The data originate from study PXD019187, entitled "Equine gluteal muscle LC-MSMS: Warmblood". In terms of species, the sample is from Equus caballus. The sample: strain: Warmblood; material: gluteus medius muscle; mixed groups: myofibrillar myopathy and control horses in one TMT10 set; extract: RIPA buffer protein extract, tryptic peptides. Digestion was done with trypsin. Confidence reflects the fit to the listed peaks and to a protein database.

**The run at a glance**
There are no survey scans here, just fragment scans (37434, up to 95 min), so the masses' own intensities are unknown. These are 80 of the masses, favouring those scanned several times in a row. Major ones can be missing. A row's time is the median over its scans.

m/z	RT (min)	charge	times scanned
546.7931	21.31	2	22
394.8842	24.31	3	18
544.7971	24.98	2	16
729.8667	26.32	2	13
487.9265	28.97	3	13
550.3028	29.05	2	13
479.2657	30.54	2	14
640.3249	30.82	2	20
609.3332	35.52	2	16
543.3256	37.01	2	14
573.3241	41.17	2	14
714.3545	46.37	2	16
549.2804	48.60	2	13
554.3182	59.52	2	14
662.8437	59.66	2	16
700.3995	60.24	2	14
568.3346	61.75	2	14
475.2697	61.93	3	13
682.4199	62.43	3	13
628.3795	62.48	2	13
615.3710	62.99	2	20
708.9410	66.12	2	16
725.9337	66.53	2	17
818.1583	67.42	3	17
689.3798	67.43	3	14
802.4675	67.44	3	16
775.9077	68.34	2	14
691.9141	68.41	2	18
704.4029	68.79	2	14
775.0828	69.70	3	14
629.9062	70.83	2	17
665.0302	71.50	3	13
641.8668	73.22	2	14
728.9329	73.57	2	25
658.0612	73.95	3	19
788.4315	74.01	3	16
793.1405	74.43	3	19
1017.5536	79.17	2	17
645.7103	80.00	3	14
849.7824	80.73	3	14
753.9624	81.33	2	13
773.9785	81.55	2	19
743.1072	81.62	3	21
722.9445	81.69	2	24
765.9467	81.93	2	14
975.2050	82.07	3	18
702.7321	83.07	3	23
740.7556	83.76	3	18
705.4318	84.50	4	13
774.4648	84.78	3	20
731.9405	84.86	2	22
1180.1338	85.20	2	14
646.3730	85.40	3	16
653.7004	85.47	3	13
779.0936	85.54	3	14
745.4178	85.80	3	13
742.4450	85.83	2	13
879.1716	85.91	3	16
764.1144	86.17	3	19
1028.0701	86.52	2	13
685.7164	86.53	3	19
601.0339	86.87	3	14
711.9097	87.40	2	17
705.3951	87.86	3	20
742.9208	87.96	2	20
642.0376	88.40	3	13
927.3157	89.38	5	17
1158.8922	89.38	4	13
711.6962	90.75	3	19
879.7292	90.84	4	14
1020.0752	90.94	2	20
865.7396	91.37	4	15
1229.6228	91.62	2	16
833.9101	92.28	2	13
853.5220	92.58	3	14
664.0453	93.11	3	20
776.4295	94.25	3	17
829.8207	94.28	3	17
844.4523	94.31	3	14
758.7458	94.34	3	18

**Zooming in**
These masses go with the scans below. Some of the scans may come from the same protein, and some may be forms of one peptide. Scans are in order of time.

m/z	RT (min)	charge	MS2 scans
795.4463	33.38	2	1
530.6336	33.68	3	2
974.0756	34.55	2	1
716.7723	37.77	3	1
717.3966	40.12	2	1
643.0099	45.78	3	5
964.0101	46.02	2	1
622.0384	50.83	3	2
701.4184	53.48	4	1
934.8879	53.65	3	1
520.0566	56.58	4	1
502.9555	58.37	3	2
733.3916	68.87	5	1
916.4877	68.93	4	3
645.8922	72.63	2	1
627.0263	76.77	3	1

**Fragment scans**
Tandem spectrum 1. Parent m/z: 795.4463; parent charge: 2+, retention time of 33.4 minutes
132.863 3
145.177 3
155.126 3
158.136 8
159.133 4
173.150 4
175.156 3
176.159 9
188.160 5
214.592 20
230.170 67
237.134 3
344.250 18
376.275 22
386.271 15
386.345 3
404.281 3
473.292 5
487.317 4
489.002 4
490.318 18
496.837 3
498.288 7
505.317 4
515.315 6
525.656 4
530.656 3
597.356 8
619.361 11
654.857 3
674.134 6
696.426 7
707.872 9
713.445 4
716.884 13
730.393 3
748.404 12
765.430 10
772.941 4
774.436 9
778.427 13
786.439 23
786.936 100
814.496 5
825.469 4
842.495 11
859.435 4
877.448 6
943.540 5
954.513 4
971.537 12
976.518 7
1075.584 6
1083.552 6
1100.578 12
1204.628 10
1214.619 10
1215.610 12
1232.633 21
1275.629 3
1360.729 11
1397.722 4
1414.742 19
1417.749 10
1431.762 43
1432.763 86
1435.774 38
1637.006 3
Ion assignments:
mz,ion
786.94,precursor-NH3++
230.17,intact tag
786.44,precursor-H2O++
376.28,y_1
490.32,y_2
386.27,b_1
748.40,y_4
1100.58,b_7
1215.61,b_8 13C
971.54,b_6
842.50,b_5
619.36,y_3
1214.62,b_8
1204.63,y_8
597.36,b_3-NH3
696.43,b_4-NH3
498.29,b_2-NH3
976.52,y_6
515.32,b_2
1075.58,y_7
1083.55,b_7-NH3
877.45,y_5
473.29,y_2-NH3
943.54,a_6
814.50,a_5
713.45,b_4
954.51,b_6-NH3
487.32,a_2
859.44,y_5-H2O
825.47,b_5-NH3
730.39,y_4-H2O
Leading candidate: (tmt)-REVVEEENK(tmt)
How sure: 0.99

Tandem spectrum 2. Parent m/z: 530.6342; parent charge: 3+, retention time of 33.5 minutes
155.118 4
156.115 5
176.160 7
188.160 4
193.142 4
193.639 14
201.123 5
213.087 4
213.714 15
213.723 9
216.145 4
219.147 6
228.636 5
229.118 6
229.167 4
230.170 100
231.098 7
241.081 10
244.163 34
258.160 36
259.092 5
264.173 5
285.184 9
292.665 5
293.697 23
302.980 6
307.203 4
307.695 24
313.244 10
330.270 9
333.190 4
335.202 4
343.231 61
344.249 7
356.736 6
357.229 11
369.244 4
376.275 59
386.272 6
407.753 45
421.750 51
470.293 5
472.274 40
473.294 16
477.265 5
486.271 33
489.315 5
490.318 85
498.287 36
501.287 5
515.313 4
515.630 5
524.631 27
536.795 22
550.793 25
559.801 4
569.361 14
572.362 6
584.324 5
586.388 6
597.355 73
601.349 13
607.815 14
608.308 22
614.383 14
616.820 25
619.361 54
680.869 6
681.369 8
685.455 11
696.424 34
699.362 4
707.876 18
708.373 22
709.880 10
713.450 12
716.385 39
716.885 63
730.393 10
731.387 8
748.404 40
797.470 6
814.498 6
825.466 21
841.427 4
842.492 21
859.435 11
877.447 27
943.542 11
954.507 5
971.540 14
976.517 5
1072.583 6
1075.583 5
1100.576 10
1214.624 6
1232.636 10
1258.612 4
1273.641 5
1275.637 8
Same neutral mass as scan 1, at another charge and at about the same time. Shared peaks include scan 1's b_8, y_1, y_2, y_3, y_4, y_5, y_6 and y_7.
Ion assignments:
mz,ion
230.17,intact tag
490.32,y_2
597.36,b_3-NH3
376.28,y_1
619.36,y_3
421.75,b_5++
748.40,y_4
258.16,b_2++
498.29,b_2-NH3
696.42,b_4-NH3
486.27,b_6++
524.63,precursor-H2O+++
877.45,y_5
550.79,b_7++
307.70,b_3++
825.47,b_5-NH3
842.49,b_5
473.29,y_2-NH3
193.64,b_1++
607.82,b_8++
971.54,b_6
614.38,b_3
601.35,y_3-H2O
713.45,b_4
357.23,b_4++
859.44,y_5-H2O
685.46,a_4
943.54,a_6
241.08,EE-H2O internal
1100.58,b_7
730.39,y_4-H2O
731.39,y_4-H2O 13C
231.10,EE-CO internal
586.39,a_3
229.12,EV internal
1072.58,a_7
814.50,a_5
1214.62,b_8
386.27,b_1
259.09,EE internal
201.12,EV-CO internal
954.51,b_6-NH3
976.52,y_6
1075.58,y_7
477.27,b_6-H2O++
515.31,b_2
Leading candidate: (tmt)-REVVEEENK(tmt)
How sure: 0.99

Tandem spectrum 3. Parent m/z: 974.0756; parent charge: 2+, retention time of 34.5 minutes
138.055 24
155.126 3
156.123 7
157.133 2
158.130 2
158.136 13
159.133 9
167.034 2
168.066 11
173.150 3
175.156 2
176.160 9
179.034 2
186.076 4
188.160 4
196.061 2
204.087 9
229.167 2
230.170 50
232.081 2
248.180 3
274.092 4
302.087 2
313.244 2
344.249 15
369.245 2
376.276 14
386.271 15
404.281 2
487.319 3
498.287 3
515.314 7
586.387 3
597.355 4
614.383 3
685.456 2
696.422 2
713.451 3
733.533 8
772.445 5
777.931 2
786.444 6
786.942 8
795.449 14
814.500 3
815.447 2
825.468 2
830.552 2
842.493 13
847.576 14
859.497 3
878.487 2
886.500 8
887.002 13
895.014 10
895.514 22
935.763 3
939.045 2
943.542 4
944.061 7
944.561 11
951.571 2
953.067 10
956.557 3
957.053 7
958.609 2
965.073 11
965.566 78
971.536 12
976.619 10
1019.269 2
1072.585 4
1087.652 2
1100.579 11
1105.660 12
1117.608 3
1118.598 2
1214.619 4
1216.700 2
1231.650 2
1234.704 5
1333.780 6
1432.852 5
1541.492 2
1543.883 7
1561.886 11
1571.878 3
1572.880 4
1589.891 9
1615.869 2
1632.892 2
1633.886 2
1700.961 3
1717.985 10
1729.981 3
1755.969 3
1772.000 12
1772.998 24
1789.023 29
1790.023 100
Against scan 2, this peptide measures about 357.26 Da heavier. Recurring here: that scan's b_2, b_3, b_4, b_5, b_6, b_7, b_8 and y_1. Moved by the same mass, divided by the ion's charge: scan 2's b_8++ to 786.44 (b_9++ here), y_2 to 847.58 (y_3 here), y_3 to 976.62 (y_4 here), y_4 to 1105.66 (y_5 here), y_5 to 1234.70 (y_6 here).
Ion assignments:
mz,ion
965.57,precursor-NH3++
230.17,intact tag
386.27,b_1
376.28,y_1
847.58,y_3
842.49,b_5
971.54,b_6
1105.66,y_5
965.07,precursor-H2O++
1100.58,b_7
1561.89,y_9
976.62,y_4
786.94,b_9++ 13C
733.53,y_2
515.31,b_2
1543.88,y_9-H2O
786.44,b_9++
1333.78,y_7
1234.70,y_6
772.45,y_9-H2O++
1432.85,y_8
1214.62,b_8
943.54,a_6
1572.88,b_9 13C
597.36,b_3-NH3
1072.59,a_7
713.45,b_4
498.29,b_2-NH3
586.39,a_3
1571.88,b_9
487.32,a_2
614.38,b_3
814.50,a_5
825.47,b_5-NH3
685.46,a_4
1087.65,y_5-H2O
777.93,b_9-NH3++
696.42,b_4-NH3
830.55,y_3-NH3
958.61,y_4-H2O
1216.70,y_6-H2O
Leading candidate: (tmt)-REVVEEENK(tmt)K(tmt)
How sure: 0.99

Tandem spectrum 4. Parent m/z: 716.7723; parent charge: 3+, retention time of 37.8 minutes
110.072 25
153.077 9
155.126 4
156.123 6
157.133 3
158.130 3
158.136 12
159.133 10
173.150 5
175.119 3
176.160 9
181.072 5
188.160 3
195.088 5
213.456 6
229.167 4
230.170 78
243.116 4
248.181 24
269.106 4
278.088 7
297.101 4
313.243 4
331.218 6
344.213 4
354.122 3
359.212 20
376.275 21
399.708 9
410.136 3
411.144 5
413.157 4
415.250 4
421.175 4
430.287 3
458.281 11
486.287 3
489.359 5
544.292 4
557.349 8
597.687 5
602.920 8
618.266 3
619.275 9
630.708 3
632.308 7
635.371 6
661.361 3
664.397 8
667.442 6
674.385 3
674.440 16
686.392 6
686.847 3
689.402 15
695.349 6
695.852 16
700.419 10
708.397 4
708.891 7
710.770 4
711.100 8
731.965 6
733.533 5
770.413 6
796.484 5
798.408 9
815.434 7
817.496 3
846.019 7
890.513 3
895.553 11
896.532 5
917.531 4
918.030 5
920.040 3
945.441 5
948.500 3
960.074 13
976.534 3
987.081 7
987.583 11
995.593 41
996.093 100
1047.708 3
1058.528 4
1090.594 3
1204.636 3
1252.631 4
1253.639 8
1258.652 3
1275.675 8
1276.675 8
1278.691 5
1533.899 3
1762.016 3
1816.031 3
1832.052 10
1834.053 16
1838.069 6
Ion assignments:
mz,ion
230.17,intact tag
376.28,y_1
359.21,b_1
458.28,b_2
895.55,y_9++
602.92,y_4++
557.35,b_3
711.10,precursor-NH3+++
815.43,b_5
846.02,y_8++
686.39,b_4
731.97,y_6++
667.44,y_5++
331.22,a_1
796.48,y_7++
733.53,y_2
1058.53,b_7
710.77,precursor-H2O+++
708.40,b_8++
430.29,a_2
Leading candidate: (tmt)-EVVEEENK(tmt)K(tmt)K(tmt)
How sure: 0.99

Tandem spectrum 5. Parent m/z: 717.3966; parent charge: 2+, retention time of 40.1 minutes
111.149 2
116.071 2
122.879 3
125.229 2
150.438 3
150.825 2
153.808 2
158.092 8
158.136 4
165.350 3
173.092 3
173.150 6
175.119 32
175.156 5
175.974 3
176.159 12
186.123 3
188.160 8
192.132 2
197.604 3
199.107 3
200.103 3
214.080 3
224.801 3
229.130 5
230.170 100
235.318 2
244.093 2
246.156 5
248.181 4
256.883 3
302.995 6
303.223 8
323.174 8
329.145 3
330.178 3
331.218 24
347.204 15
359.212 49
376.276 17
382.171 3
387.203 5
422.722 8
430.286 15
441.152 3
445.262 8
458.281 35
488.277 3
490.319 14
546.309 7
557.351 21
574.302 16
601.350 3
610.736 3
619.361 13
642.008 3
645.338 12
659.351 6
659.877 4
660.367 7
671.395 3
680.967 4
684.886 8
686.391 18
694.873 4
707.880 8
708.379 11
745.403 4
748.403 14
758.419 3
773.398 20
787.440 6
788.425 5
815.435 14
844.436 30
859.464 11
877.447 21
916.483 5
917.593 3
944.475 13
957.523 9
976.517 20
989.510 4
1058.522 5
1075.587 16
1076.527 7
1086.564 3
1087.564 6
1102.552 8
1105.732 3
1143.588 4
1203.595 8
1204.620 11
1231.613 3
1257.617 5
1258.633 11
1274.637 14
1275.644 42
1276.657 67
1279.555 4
Against scan 1, this peptide measures about 156.10 Da lighter. Recurring here: scan 1's y_1, y_2, y_3, y_4, y_5, y_6 and y_7. Shifted by that mass: that scan's b_2 to 359.21 (b_1 here), b_4 to 557.35 (b_3 here), b_5 to 686.39 (b_4 here), b_6 to 815.44 (b_5 here), b_7 to 944.48 (b_6 here).
Ion assignments:
mz,ion
230.17,intact tag
359.21,b_1
458.28,b_2
331.22,a_1
557.35,b_3
877.45,y_5
976.52,y_6
686.39,b_4
376.28,y_1
1075.59,y_7
430.29,a_2
490.32,y_2
748.40,y_4
815.44,b_5
944.48,b_6
619.36,y_3
787.44,a_5
916.48,a_6
1058.52,b_7
601.35,y_3-H2O
Leading candidate: (tmt)-EVVEEENK(tmt)
How sure: 0.99
Likely also present: (tmt)-TNEAQAIETAR, 2+, precursor 716.88. Ions: y_1 175.12, y_2 246.16, y_3 347.20, b_2 445.26, b_3 574.30, b_4 645.34, y_6 660.37, b_5 773.40, y_7 788.43, b_6 844.44, y_8 859.46, b_7 957.52, b_8 1086.56, y_10 1102.55, b_10 1258.63

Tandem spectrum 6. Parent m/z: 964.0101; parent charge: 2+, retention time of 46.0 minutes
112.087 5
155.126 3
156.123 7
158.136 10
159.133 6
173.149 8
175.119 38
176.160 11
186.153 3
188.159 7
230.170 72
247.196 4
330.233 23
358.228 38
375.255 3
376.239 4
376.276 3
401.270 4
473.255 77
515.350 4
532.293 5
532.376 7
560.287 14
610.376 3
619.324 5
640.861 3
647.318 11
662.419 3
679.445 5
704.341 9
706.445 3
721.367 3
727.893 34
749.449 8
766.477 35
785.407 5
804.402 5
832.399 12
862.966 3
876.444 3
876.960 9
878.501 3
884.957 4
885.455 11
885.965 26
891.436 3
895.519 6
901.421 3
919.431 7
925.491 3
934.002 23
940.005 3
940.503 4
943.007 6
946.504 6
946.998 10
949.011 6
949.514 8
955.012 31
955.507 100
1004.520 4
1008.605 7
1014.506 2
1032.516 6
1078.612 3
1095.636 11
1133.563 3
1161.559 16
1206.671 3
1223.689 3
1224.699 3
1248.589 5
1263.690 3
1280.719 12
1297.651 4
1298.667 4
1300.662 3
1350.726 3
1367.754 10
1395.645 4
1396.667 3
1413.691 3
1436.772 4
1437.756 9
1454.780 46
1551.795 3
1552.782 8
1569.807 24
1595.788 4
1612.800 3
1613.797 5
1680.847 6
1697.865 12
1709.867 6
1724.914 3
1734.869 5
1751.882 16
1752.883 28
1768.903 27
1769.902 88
Ion assignments:
mz,ion
955.51,precursor-NH3++
473.26,b_2
230.17,intact tag
1454.78,y_11
175.12,y_1
358.23,b_1
766.48,y_4
727.89,y_11++
955.01,precursor-H2O++
1569.81,y_12
330.23,a_1
1161.56,b_9
560.29,b_3
1280.72,y_9
832.40,b_6
647.32,b_4
1095.64,y_7
1367.75,y_10
876.96,b_12++
704.34,b_5
1437.76,y_11-NH3
749.45,y_4-NH3
1552.78,y_12-NH3
919.43,b_7
532.38,y_2
1008.61,y_6
895.52,y_5
1032.52,b_8
619.32,a_4
785.41,y_12++
679.45,y_3
1248.59,b_10
804.40,a_6
532.29,a_3
112.09,Imm-R-NH3
1004.52,a_8
515.35,y_2-NH3
1436.77,y_11-H2O
878.50,y_5-NH3
1078.61,y_7-NH3
1224.70,y_8 13C
1223.69,y_8
1263.69,y_9-NH3
891.44,a_7
901.42,b_7-H2O
1551.80,y_12-H2O
1133.56,a_9
1206.67,y_8-NH3
662.42,y_3-NH3
640.86,y_9++
1350.73,y_10-NH3
1014.51,b_8-H2O
Leading candidate: (tmt)-QDSSGQSLESFK(tmt)R
How sure: 0.99

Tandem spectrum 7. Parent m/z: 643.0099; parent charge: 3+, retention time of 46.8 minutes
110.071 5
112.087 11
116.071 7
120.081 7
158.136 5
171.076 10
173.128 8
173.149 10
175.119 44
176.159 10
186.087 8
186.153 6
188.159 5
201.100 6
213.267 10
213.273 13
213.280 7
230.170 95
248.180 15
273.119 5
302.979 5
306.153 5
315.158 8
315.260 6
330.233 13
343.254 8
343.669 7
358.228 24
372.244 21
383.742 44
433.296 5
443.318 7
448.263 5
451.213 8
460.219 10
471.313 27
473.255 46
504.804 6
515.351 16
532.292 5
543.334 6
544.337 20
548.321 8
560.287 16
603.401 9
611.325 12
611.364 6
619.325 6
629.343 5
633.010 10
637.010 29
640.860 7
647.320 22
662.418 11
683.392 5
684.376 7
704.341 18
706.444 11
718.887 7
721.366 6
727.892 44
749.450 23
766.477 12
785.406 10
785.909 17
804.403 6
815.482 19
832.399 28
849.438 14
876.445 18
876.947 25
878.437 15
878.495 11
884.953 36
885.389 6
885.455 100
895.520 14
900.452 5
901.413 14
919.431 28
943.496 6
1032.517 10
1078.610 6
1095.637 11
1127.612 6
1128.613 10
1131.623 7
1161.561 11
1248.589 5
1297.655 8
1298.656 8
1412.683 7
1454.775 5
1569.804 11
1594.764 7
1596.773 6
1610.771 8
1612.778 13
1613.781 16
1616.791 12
The same neutral mass as scan 6, in a different charge state. The peaks in common include scan 6's y_4, y_5, y_7, y_9++, y_11, y_11++, y_12 and y_12++.
Ion assignments:
mz,ion
230.17,intact tag
473.26,b_2
175.12,y_1
727.89,y_11++
383.74,y_4++
637.01,precursor-H2O+++
919.43,b_7
832.40,b_6
358.23,b_1
749.45,y_4-NH3
647.32,b_4
704.34,b_5
785.91,y_12++ 13C
560.29,b_3
515.35,y_2-NH3
895.52,y_5
901.41,b_7-H2O
330.23,a_1
766.48,y_4
112.09,Imm-R-NH3
878.50,y_5-NH3
662.42,y_3-NH3
1161.56,b_9
1569.80,y_12
1095.64,y_7
785.41,y_12++
1032.52,b_8
548.32,y_7++
186.09,GQ internal
718.89,y_11-H2O++
684.38,y_10++
120.08,Imm-F
640.86,y_9++
619.33,a_4
804.40,a_6
1078.61,y_7-NH3
504.80,y_6++
448.26,y_5++
1454.78,y_11
1248.59,b_10
532.29,a_3
273.12,SGQ internal
Leading candidate: (tmt)-QDSSGQSLESFK(tmt)R
How sure: 0.99
Likely also present: (tmt)-AAVPDAVGK(tmt), 2+, precursor 643.40. Ions: b_2 372.24, y_2 433.30, b_3 471.31, y_4 603.40, b_5 683.39, y_6 815.48

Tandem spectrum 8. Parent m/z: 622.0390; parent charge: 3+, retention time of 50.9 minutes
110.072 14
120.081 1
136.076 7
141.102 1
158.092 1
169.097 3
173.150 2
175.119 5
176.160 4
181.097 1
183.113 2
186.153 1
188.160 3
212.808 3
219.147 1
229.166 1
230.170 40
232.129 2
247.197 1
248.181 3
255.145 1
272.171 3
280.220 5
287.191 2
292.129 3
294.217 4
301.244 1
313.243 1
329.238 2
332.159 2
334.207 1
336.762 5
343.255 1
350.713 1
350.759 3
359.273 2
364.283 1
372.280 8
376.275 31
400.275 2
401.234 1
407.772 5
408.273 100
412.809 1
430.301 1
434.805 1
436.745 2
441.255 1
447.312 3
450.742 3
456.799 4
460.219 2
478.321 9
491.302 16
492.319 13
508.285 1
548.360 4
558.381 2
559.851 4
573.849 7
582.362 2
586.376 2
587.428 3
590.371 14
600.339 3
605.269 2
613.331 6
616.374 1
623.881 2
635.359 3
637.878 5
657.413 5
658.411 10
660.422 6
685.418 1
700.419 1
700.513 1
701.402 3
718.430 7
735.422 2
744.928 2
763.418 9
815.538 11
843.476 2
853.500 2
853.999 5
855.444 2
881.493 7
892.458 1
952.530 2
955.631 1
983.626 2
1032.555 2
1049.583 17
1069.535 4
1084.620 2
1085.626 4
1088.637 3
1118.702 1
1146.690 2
Ion assignments:
mz,ion
408.27,b_3++
230.17,intact tag
376.28,y_1
1049.58,y_7
491.30,y_2
590.37,y_3
492.32,b_5++
815.54,b_3
718.43,y_4
136.08,Imm-Y
573.85,b_6++
881.49,y_5
637.88,b_7++
456.80,b_4++
294.22,b_1++
587.43,b_1
701.40,y_4-NH3
350.76,b_2++
169.10,PA internal
292.13,YQ internal
1146.69,b_6
983.63,b_5
744.93,b_9++
460.22,PAYQ internal
332.16,PAY internal
1032.56,y_7-NH3
952.53,y_6
1118.70,a_6
141.10,PA-CO internal
955.63,a_5
700.51,b_2
350.71,y_4-H2O++
700.42,y_4-H2O
Leading candidate: (tmt)-K(tmt)LDPAYQVDK(tmt)
How sure: 0.99

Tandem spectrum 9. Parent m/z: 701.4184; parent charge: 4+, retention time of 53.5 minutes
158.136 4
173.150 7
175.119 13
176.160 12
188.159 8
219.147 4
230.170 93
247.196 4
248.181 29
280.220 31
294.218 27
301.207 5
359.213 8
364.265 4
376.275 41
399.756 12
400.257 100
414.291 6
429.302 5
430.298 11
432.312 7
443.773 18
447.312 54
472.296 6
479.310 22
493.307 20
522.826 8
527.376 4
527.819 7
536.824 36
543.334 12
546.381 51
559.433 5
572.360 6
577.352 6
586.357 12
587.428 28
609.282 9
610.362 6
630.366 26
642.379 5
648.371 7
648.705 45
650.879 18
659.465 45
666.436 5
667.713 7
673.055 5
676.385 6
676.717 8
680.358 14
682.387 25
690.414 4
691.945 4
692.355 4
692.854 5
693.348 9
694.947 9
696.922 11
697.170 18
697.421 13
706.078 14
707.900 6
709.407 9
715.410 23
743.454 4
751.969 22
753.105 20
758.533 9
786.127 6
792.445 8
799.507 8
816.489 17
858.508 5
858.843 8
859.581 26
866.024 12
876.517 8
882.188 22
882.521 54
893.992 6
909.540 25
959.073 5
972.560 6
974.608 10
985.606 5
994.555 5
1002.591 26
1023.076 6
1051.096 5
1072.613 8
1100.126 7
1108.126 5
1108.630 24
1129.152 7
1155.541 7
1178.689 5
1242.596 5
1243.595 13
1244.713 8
Ion assignments:
mz,ion
400.26,b_3++
230.17,intact tag
447.31,y_2
546.38,y_3
659.47,y_4
648.71,b_12+++
376.28,y_1
536.82,b_6++
587.43,b_1
294.22,b_1++
859.58,y_6
1002.59,y_15++
909.54,y_13++
682.39,b_13+++
1108.63,y_17++
715.41,b_14+++
751.97,y_10++
493.31,b_5++
753.11,b_15+++
697.17,precursor-NH3++++
650.88,b_8++
443.77,b_4++
816.49,y_11++
697.42,precursor-NH3++++ 13C
586.36,b_7++
866.02,y_12++
430.30,y_6++
696.92,precursor-H2O++++
974.61,y_7
694.95,y_9++
758.53,y_5
799.51,b_3
1100.13,y_17-NH3++
527.82,b_6-H2O++
1129.15,b_15++
707.90,b_9++
577.35,b_7-H2O++
786.13,b_16+++
610.36,b_11+++
1023.08,b_13++
972.56,b_12++
429.30,y_2-H2O
959.07,y_14++
985.61,b_5
1178.69,b_16++
666.44,y_8++
559.43,a_1
1051.10,y_16-H2O++
743.45,y_10-NH3++
Leading candidate: (tmt)-K(tmt)PDSVSVENGK(tmt)DTVIVAK(tmt)
How sure: 0.99

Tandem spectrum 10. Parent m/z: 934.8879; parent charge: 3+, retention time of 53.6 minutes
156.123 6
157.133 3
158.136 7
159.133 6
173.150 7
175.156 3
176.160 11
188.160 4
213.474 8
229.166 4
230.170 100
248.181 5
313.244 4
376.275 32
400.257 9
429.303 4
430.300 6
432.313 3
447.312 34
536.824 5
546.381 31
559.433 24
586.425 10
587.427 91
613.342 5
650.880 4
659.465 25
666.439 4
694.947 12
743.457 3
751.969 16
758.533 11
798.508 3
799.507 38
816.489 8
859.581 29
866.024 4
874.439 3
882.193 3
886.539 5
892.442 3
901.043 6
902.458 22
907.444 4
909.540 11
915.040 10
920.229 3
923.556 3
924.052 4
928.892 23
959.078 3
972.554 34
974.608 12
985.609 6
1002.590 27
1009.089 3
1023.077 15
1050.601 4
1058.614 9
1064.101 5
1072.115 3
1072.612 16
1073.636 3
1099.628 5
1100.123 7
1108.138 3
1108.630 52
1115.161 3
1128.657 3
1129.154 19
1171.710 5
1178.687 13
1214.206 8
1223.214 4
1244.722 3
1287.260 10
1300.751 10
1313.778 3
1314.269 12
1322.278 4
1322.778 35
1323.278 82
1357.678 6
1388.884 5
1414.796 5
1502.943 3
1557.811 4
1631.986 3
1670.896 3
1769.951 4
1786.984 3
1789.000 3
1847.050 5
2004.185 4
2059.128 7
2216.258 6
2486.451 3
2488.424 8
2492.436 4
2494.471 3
The same neutral mass as scan 9, at another charge and at about the same time. The peaks in common include scan 9's y_9++, y_10++, y_11++, y_12++, y_13++, y_14++, y_15++ and y_17++.
Ion assignments:
mz,ion
230.17,intact tag
587.43,b_1
1108.63,y_17++
799.51,b_3
447.31,y_2
972.55,b_12++
376.28,y_1
546.38,y_3
859.58,y_6
1002.59,y_15++
659.47,y_4
559.43,a_1
928.89,precursor-H2O+++
1129.15,b_15++
751.97,y_10++
1023.08,b_13++
1178.69,b_16++
974.61,y_7
694.95,y_9++
758.53,y_5
909.54,y_13++
1300.75,b_8
915.04,b_11++
400.26,b_3++
1214.21,b_17++
816.49,y_11++
1100.12,y_17-NH3++
2216.26,y_17
985.61,b_5
1171.71,b_7
1414.80,b_9
1064.10,b_14-NH3++
536.82,b_6++
886.54,b_4
1099.63,y_17-H2O++
1388.88,y_9
650.88,b_8++
2004.19,y_15
866.02,y_12++
429.30,y_2-H2O
666.44,y_8++
1502.94,y_10
959.08,y_14++
1631.99,y_11
743.46,y_10-NH3++
Leading candidate: (tmt)-K(tmt)PDSVSVENGK(tmt)DTVIVAK(tmt)
How sure: 0.99

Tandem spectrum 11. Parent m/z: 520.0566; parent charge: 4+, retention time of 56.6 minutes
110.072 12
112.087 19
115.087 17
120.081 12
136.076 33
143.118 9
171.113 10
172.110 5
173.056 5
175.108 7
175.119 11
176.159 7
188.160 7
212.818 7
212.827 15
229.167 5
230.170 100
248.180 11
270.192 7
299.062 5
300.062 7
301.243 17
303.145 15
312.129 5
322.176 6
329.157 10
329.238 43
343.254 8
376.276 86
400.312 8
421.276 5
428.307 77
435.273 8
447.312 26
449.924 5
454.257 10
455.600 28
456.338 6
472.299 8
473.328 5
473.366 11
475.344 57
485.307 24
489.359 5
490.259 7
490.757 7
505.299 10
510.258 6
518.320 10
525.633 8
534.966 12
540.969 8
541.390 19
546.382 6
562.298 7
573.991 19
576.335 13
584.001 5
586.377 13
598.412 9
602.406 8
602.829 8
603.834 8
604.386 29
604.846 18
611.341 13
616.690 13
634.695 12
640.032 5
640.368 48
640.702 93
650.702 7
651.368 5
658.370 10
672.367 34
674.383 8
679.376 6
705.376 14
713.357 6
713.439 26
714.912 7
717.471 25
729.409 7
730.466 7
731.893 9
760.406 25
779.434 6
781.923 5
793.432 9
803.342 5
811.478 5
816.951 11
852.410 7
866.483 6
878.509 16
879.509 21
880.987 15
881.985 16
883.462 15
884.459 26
Ion assignments:
mz,ion
230.17,intact tag
376.28,y_1
428.31,b_2
475.34,y_2
329.24,b_1
672.37,b_10-NH3++
136.08,Imm-Y
604.39,y_3
455.60,y_9+++
713.44,b_5
760.41,y_11-NH3++
717.47,y_4
541.39,b_3
112.09,Imm-R-NH3
604.85,y_8++
301.24,a_1
576.34,y_7++
586.38,y_3-H2O
534.97,b_12+++
816.95,y_12-NH3++
171.11,LG internal
329.16,GDR internal
454.26,b_10+++
793.43,b_12-NH3++
598.41,b_4
143.12,LG-CO internal
731.89,y_10-NH3++
435.27,b_6++
400.31,a_2
674.38,y_9-NH3++
602.83,b_9++
270.19,RL internal
562.30,YRLE internal
866.48,y_13-NH3++
173.06,GD internal
Leading candidate: (tmt)-VVLGDRGDYRLEVK(tmt)
How sure: 0.99

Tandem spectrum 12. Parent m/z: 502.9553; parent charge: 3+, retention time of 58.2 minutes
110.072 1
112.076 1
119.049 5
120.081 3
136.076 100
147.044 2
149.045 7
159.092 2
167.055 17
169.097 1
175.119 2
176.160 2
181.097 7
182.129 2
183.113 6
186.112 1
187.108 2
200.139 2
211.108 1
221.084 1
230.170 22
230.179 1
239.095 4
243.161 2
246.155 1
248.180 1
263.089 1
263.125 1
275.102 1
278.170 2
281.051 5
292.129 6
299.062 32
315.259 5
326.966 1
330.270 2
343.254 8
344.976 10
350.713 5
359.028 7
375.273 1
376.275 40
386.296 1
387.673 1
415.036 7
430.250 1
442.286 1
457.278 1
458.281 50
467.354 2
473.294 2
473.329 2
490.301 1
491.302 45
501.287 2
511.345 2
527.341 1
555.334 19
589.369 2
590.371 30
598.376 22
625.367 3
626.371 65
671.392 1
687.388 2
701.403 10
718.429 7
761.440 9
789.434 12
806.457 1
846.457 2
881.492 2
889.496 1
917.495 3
Relative to scan 8, the neutral mass is about 357.25 Da lighter. The peaks in common include scan 8's y_1, y_2, y_3, y_4 and y_5. Moved by the same mass: scan 8's b_2 to 343.25 (b_1 here), b_3 to 458.28 (b_2 here), b_5 to 626.37 (b_4 here), b_6 to 789.43 (b_5 here).
Ion assignments:
mz,ion
136.08,Imm-Y
626.37,b_4
458.28,b_2
491.30,y_2
376.28,y_1
590.37,y_3
598.38,a_4
230.17,intact tag
555.33,b_3
789.43,b_5
701.40,y_4-NH3
761.44,a_5
343.25,b_1
718.43,y_4
292.13,YQ internal
315.26,a_1
350.71,y_4-H2O++
917.50,b_6
881.49,y_5
473.29,y_2-H2O
889.50,a_6
169.10,PA internal
527.34,a_3
246.16,y_2++
Leading candidate: (tmt)-LDPAYQVDK(tmt)
How sure: 0.99

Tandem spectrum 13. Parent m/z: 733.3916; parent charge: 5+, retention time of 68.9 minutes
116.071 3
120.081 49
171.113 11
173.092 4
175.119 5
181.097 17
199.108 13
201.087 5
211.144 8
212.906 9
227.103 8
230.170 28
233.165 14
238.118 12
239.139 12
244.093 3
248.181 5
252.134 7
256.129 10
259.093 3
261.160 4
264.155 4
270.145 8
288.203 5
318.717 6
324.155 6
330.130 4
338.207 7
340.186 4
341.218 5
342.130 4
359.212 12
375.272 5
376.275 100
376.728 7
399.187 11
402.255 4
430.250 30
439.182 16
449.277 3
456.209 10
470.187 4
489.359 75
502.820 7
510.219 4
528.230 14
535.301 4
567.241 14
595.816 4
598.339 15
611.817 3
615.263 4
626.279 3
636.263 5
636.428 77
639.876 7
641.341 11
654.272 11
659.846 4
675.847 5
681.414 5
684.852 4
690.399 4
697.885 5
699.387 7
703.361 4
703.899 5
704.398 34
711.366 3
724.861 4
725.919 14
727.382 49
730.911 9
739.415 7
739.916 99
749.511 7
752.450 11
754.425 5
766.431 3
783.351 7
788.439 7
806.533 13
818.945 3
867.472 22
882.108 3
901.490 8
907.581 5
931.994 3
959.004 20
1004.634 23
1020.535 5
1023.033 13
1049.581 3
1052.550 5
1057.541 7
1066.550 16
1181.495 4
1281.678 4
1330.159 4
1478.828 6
Ion assignments:
mz,ion
376.28,y_1
739.92,b_10++
636.43,y_3
489.36,y_2
727.38,b_5
120.08,Imm-F
704.40,b_9++
430.25,b_2
230.17,intact tag
1004.63,y_7
959.00,b_14++
181.10,PT-H2O internal
1066.55,b_16++
439.18,PPED internal
598.34,b_4
528.23,PTAEE internal
567.24,PPEDQ internal
233.17,IF-CO internal
199.11,PT internal
1023.03,b_15++
806.53,y_5
238.12,PTG-H2O internal
359.21,b_1
399.19,PTAE internal
654.27,PPEDQS internal
171.11,GI internal
752.45,PPK(tmt)EA internal
256.13,PTG internal
730.91,b_10-H2O++
901.49,b_13++
227.10,EP internal
270.15,PTA internal
788.44,b_11++
699.39,a_5
639.88,b_8++
1057.54,b_16-H2O++
252.13,PTA-H2O internal
749.51,y_4
502.82,y_7++
324.16,EPP internal
318.72,y_3++
1478.83,b_10
201.09,AE internal
907.58,y_6
681.41,EPPK(tmt) internal
470.19,PEDQ internal
402.26,a_2
261.16,IF internal
342.13,PED internal
173.09,TA internal
1330.16,b_21++
330.13,AEE internal
244.09,DQ internal
766.43,y_12++
259.09,EE internal
Leading candidate: (tmt)-EAPAEPPK(tmt)EAPPEDQSPTAEEPTGIFLK(tmt)
How sure: 0.99

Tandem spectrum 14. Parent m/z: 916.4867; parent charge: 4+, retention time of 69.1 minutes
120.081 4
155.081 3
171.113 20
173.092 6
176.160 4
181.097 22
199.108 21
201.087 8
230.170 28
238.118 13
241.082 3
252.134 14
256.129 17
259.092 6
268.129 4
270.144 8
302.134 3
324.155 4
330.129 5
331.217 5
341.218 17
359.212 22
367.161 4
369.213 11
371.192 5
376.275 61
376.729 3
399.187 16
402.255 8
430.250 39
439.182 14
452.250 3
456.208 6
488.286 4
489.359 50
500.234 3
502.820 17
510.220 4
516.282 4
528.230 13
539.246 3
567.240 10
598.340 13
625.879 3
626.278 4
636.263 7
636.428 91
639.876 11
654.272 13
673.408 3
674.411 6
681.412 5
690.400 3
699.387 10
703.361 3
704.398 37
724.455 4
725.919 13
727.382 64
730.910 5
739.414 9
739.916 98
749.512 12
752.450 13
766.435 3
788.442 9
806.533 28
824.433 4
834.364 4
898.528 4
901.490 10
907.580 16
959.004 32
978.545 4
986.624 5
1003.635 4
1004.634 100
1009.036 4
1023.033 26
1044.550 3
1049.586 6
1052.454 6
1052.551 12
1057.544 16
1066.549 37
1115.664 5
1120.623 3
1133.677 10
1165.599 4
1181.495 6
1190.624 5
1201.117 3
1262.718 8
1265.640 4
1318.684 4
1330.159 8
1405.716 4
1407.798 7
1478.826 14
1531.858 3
The same neutral mass as scan 13, at another charge and at about the same time. Shared peaks include that scan's y_2, y_3, y_4, y_5, y_6, y_7, y_7++ and y_12++.
Ion assignments:
mz,ion
1004.63,y_7
739.92,b_10++
636.43,y_3
727.38,b_5
376.28,y_1
489.36,y_2
430.25,b_2
704.40,b_9++
1066.55,b_16++
959.00,b_14++
230.17,intact tag
806.53,y_5
1023.03,b_15++
359.21,b_1
181.10,PT-H2O internal
199.11,PT internal
171.11,GI internal
256.13,PTG internal
502.82,y_7++
1057.54,b_16-H2O++
907.58,y_6
399.19,PTAE internal
1478.83,b_10
439.18,PPED internal
252.13,PTA-H2O internal
654.27,PPEDQS internal
752.45,PPK(tmt)EA internal
238.12,PTG-H2O internal
528.23,PTAEE internal
598.34,b_4
749.51,y_4
369.21,PTGI internal
639.88,b_8++
1133.68,y_8
699.39,a_5
567.24,PPEDQ internal
901.49,b_13++
788.44,b_11++
1262.72,y_9
270.14,PTA internal
402.26,a_2
201.09,AE internal
1330.16,b_21++
1407.80,b_9
259.09,EE internal
173.09,TA internal
330.13,AEE internal
331.22,a_1
681.41,EPPK(tmt) internal
730.91,b_10-H2O++
1115.66,y_8-H2O
986.62,y_7-H2O
120.08,Imm-F
1265.64,b_20++
824.43,b_6
324.16,EPP internal
1165.60,b_18++
516.28,PTGIF internal
302.13,TAE internal
241.08,EE-H2O internal
766.44,y_12++
155.08,TA-H2O internal
1201.12,b_19++
1531.86,y_12
Leading candidate: (tmt)-EAPAEPPK(tmt)EAPPEDQSPTAEEPTGIFLK(tmt)
How sure: 0.99

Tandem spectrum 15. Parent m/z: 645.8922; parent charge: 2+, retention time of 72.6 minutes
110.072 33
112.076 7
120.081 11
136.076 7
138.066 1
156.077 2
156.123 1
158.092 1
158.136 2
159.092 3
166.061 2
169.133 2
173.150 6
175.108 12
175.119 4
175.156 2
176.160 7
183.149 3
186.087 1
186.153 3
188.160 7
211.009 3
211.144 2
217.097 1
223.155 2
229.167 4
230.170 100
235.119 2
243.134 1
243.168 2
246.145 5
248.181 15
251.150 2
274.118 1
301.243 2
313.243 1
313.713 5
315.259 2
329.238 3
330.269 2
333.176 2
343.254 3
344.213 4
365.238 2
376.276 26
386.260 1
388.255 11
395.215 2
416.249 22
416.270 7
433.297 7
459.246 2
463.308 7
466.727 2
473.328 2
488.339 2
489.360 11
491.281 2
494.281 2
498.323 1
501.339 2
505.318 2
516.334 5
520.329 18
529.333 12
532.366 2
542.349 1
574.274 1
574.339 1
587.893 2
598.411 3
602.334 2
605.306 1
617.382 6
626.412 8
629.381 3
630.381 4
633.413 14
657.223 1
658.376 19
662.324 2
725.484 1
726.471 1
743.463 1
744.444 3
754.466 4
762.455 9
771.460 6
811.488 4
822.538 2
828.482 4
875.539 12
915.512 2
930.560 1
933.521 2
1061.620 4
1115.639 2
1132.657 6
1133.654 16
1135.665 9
Ion assignments:
mz,ion
230.17,intact tag
376.28,y_1
416.25,b_1
658.38,b_3
520.33,y_3
633.41,y_4
529.33,b_2
875.54,y_6
388.26,a_1
762.46,y_5
463.31,y_2
771.46,b_4
630.38,a_3
828.48,b_5
744.44,y_5-H2O
159.09,Imm-W
501.34,a_2
915.51,b_6
743.46,a_4
Leading candidate: (tmt)-WLELGSK(tmt)
How sure: 0.99

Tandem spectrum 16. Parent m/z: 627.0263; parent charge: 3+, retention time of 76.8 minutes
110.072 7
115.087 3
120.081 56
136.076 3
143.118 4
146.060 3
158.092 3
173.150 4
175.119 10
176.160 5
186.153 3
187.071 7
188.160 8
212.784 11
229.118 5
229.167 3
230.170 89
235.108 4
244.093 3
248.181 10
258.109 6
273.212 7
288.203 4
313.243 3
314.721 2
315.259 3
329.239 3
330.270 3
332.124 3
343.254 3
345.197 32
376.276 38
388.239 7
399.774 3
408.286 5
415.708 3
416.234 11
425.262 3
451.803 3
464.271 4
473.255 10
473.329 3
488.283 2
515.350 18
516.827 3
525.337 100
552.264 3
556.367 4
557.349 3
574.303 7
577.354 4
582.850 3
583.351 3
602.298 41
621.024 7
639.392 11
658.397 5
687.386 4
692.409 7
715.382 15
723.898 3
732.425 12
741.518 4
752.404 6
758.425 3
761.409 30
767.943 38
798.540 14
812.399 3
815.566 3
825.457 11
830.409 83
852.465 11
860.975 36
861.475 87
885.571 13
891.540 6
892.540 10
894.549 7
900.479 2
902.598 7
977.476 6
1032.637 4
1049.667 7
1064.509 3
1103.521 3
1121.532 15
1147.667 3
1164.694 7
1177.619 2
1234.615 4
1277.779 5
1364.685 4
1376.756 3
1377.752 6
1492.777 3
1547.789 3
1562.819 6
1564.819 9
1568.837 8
Ion assignments:
mz,ion
525.34,y_7++
230.17,intact tag
830.41,b_6
120.08,Imm-F
602.30,b_4
376.28,y_1
767.94,y_12++
345.20,b_1
515.35,y_2-NH3
1121.53,b_9
715.38,b_5
798.54,y_5-NH3
885.57,y_6-NH3
732.43,y_11++
639.39,y_9++
416.23,b_2
473.26,b_3
187.07,GE internal
1164.69,y_8
574.30,a_4
1049.67,y_7
902.60,y_6
621.02,precursor-H2O+++
388.24,a_2
752.40,b_12++
258.11,AGE internal
977.48,b_7
229.12,LD internal
1277.78,y_9
408.29,y_5++
741.52,y_4-NH3
1234.62,b_10
235.11,FS internal
1032.64,y_7-NH3
687.39,a_5
1064.51,b_8
812.40,b_6-H2O
451.80,y_6++
516.83,y_7-NH3++
815.57,y_5
1103.52,b_9-H2O
583.35,y_8++ 13C
399.77,y_5-NH3++
582.85,y_8++
1147.67,y_8-NH3
314.72,y_3-NH3++
Leading candidate: (tmt)-DAGELDFSGLLRK(tmt)
How sure: 0.99

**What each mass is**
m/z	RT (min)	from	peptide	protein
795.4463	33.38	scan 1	(tmt)-REVVEEENK(tmt)	MYBPC2
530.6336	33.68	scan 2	(tmt)-REVVEEENK(tmt)	MYBPC2
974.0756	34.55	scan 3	(tmt)-REVVEEENK(tmt)K(tmt)	MYBPC2
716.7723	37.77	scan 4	(tmt)-EVVEEENK(tmt)K(tmt)K(tmt)	MYBPC2
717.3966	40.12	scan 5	(tmt)-EVVEEENK(tmt)	MYBPC2
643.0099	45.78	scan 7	(tmt)-QDSSGQSLESFK(tmt)R	MYBPC2
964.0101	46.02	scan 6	(tmt)-QDSSGQSLESFK(tmt)R	MYBPC2
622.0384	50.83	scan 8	(tmt)-K(tmt)LDPAYQVDK(tmt)	MYBPC2
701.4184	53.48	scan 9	(tmt)-K(tmt)PDSVSVENGK(tmt)DTVIVAK(tmt)	MYBPC2
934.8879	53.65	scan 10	(tmt)-K(tmt)PDSVSVENGK(tmt)DTVIVAK(tmt)	MYBPC2
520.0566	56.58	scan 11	(tmt)-VVLGDRGDYRLEVK(tmt)	MYBPC2
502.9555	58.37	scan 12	(tmt)-LDPAYQVDK(tmt)	MYBPC2
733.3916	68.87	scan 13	(tmt)-EAPAEPPK(tmt)EAPPEDQSPTAEEPTGIFLK(tmt)	MYBPC2
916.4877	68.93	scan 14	(tmt)-EAPAEPPK(tmt)EAPPEDQSPTAEEPTGIFLK(tmt)	MYBPC2
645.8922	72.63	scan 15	(tmt)-WLELGSK(tmt)	MYBPC2
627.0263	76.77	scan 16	(tmt)-DAGELDFSGLLRK(tmt)	MYBPC2

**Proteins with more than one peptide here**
- Scans 1, 2, 3, 4, 5, 6, 7, 8, 9, 10, 11, 12, 13, 14, 15 and 16: 12 peptides of Myosin-binding protein C, fast-type (MYBPC2, A0A9L0SFH1). These scans cover residues 71-116, 135-141, 168-181, 200-212, 220-243 and 303-312 of its 1183 residues.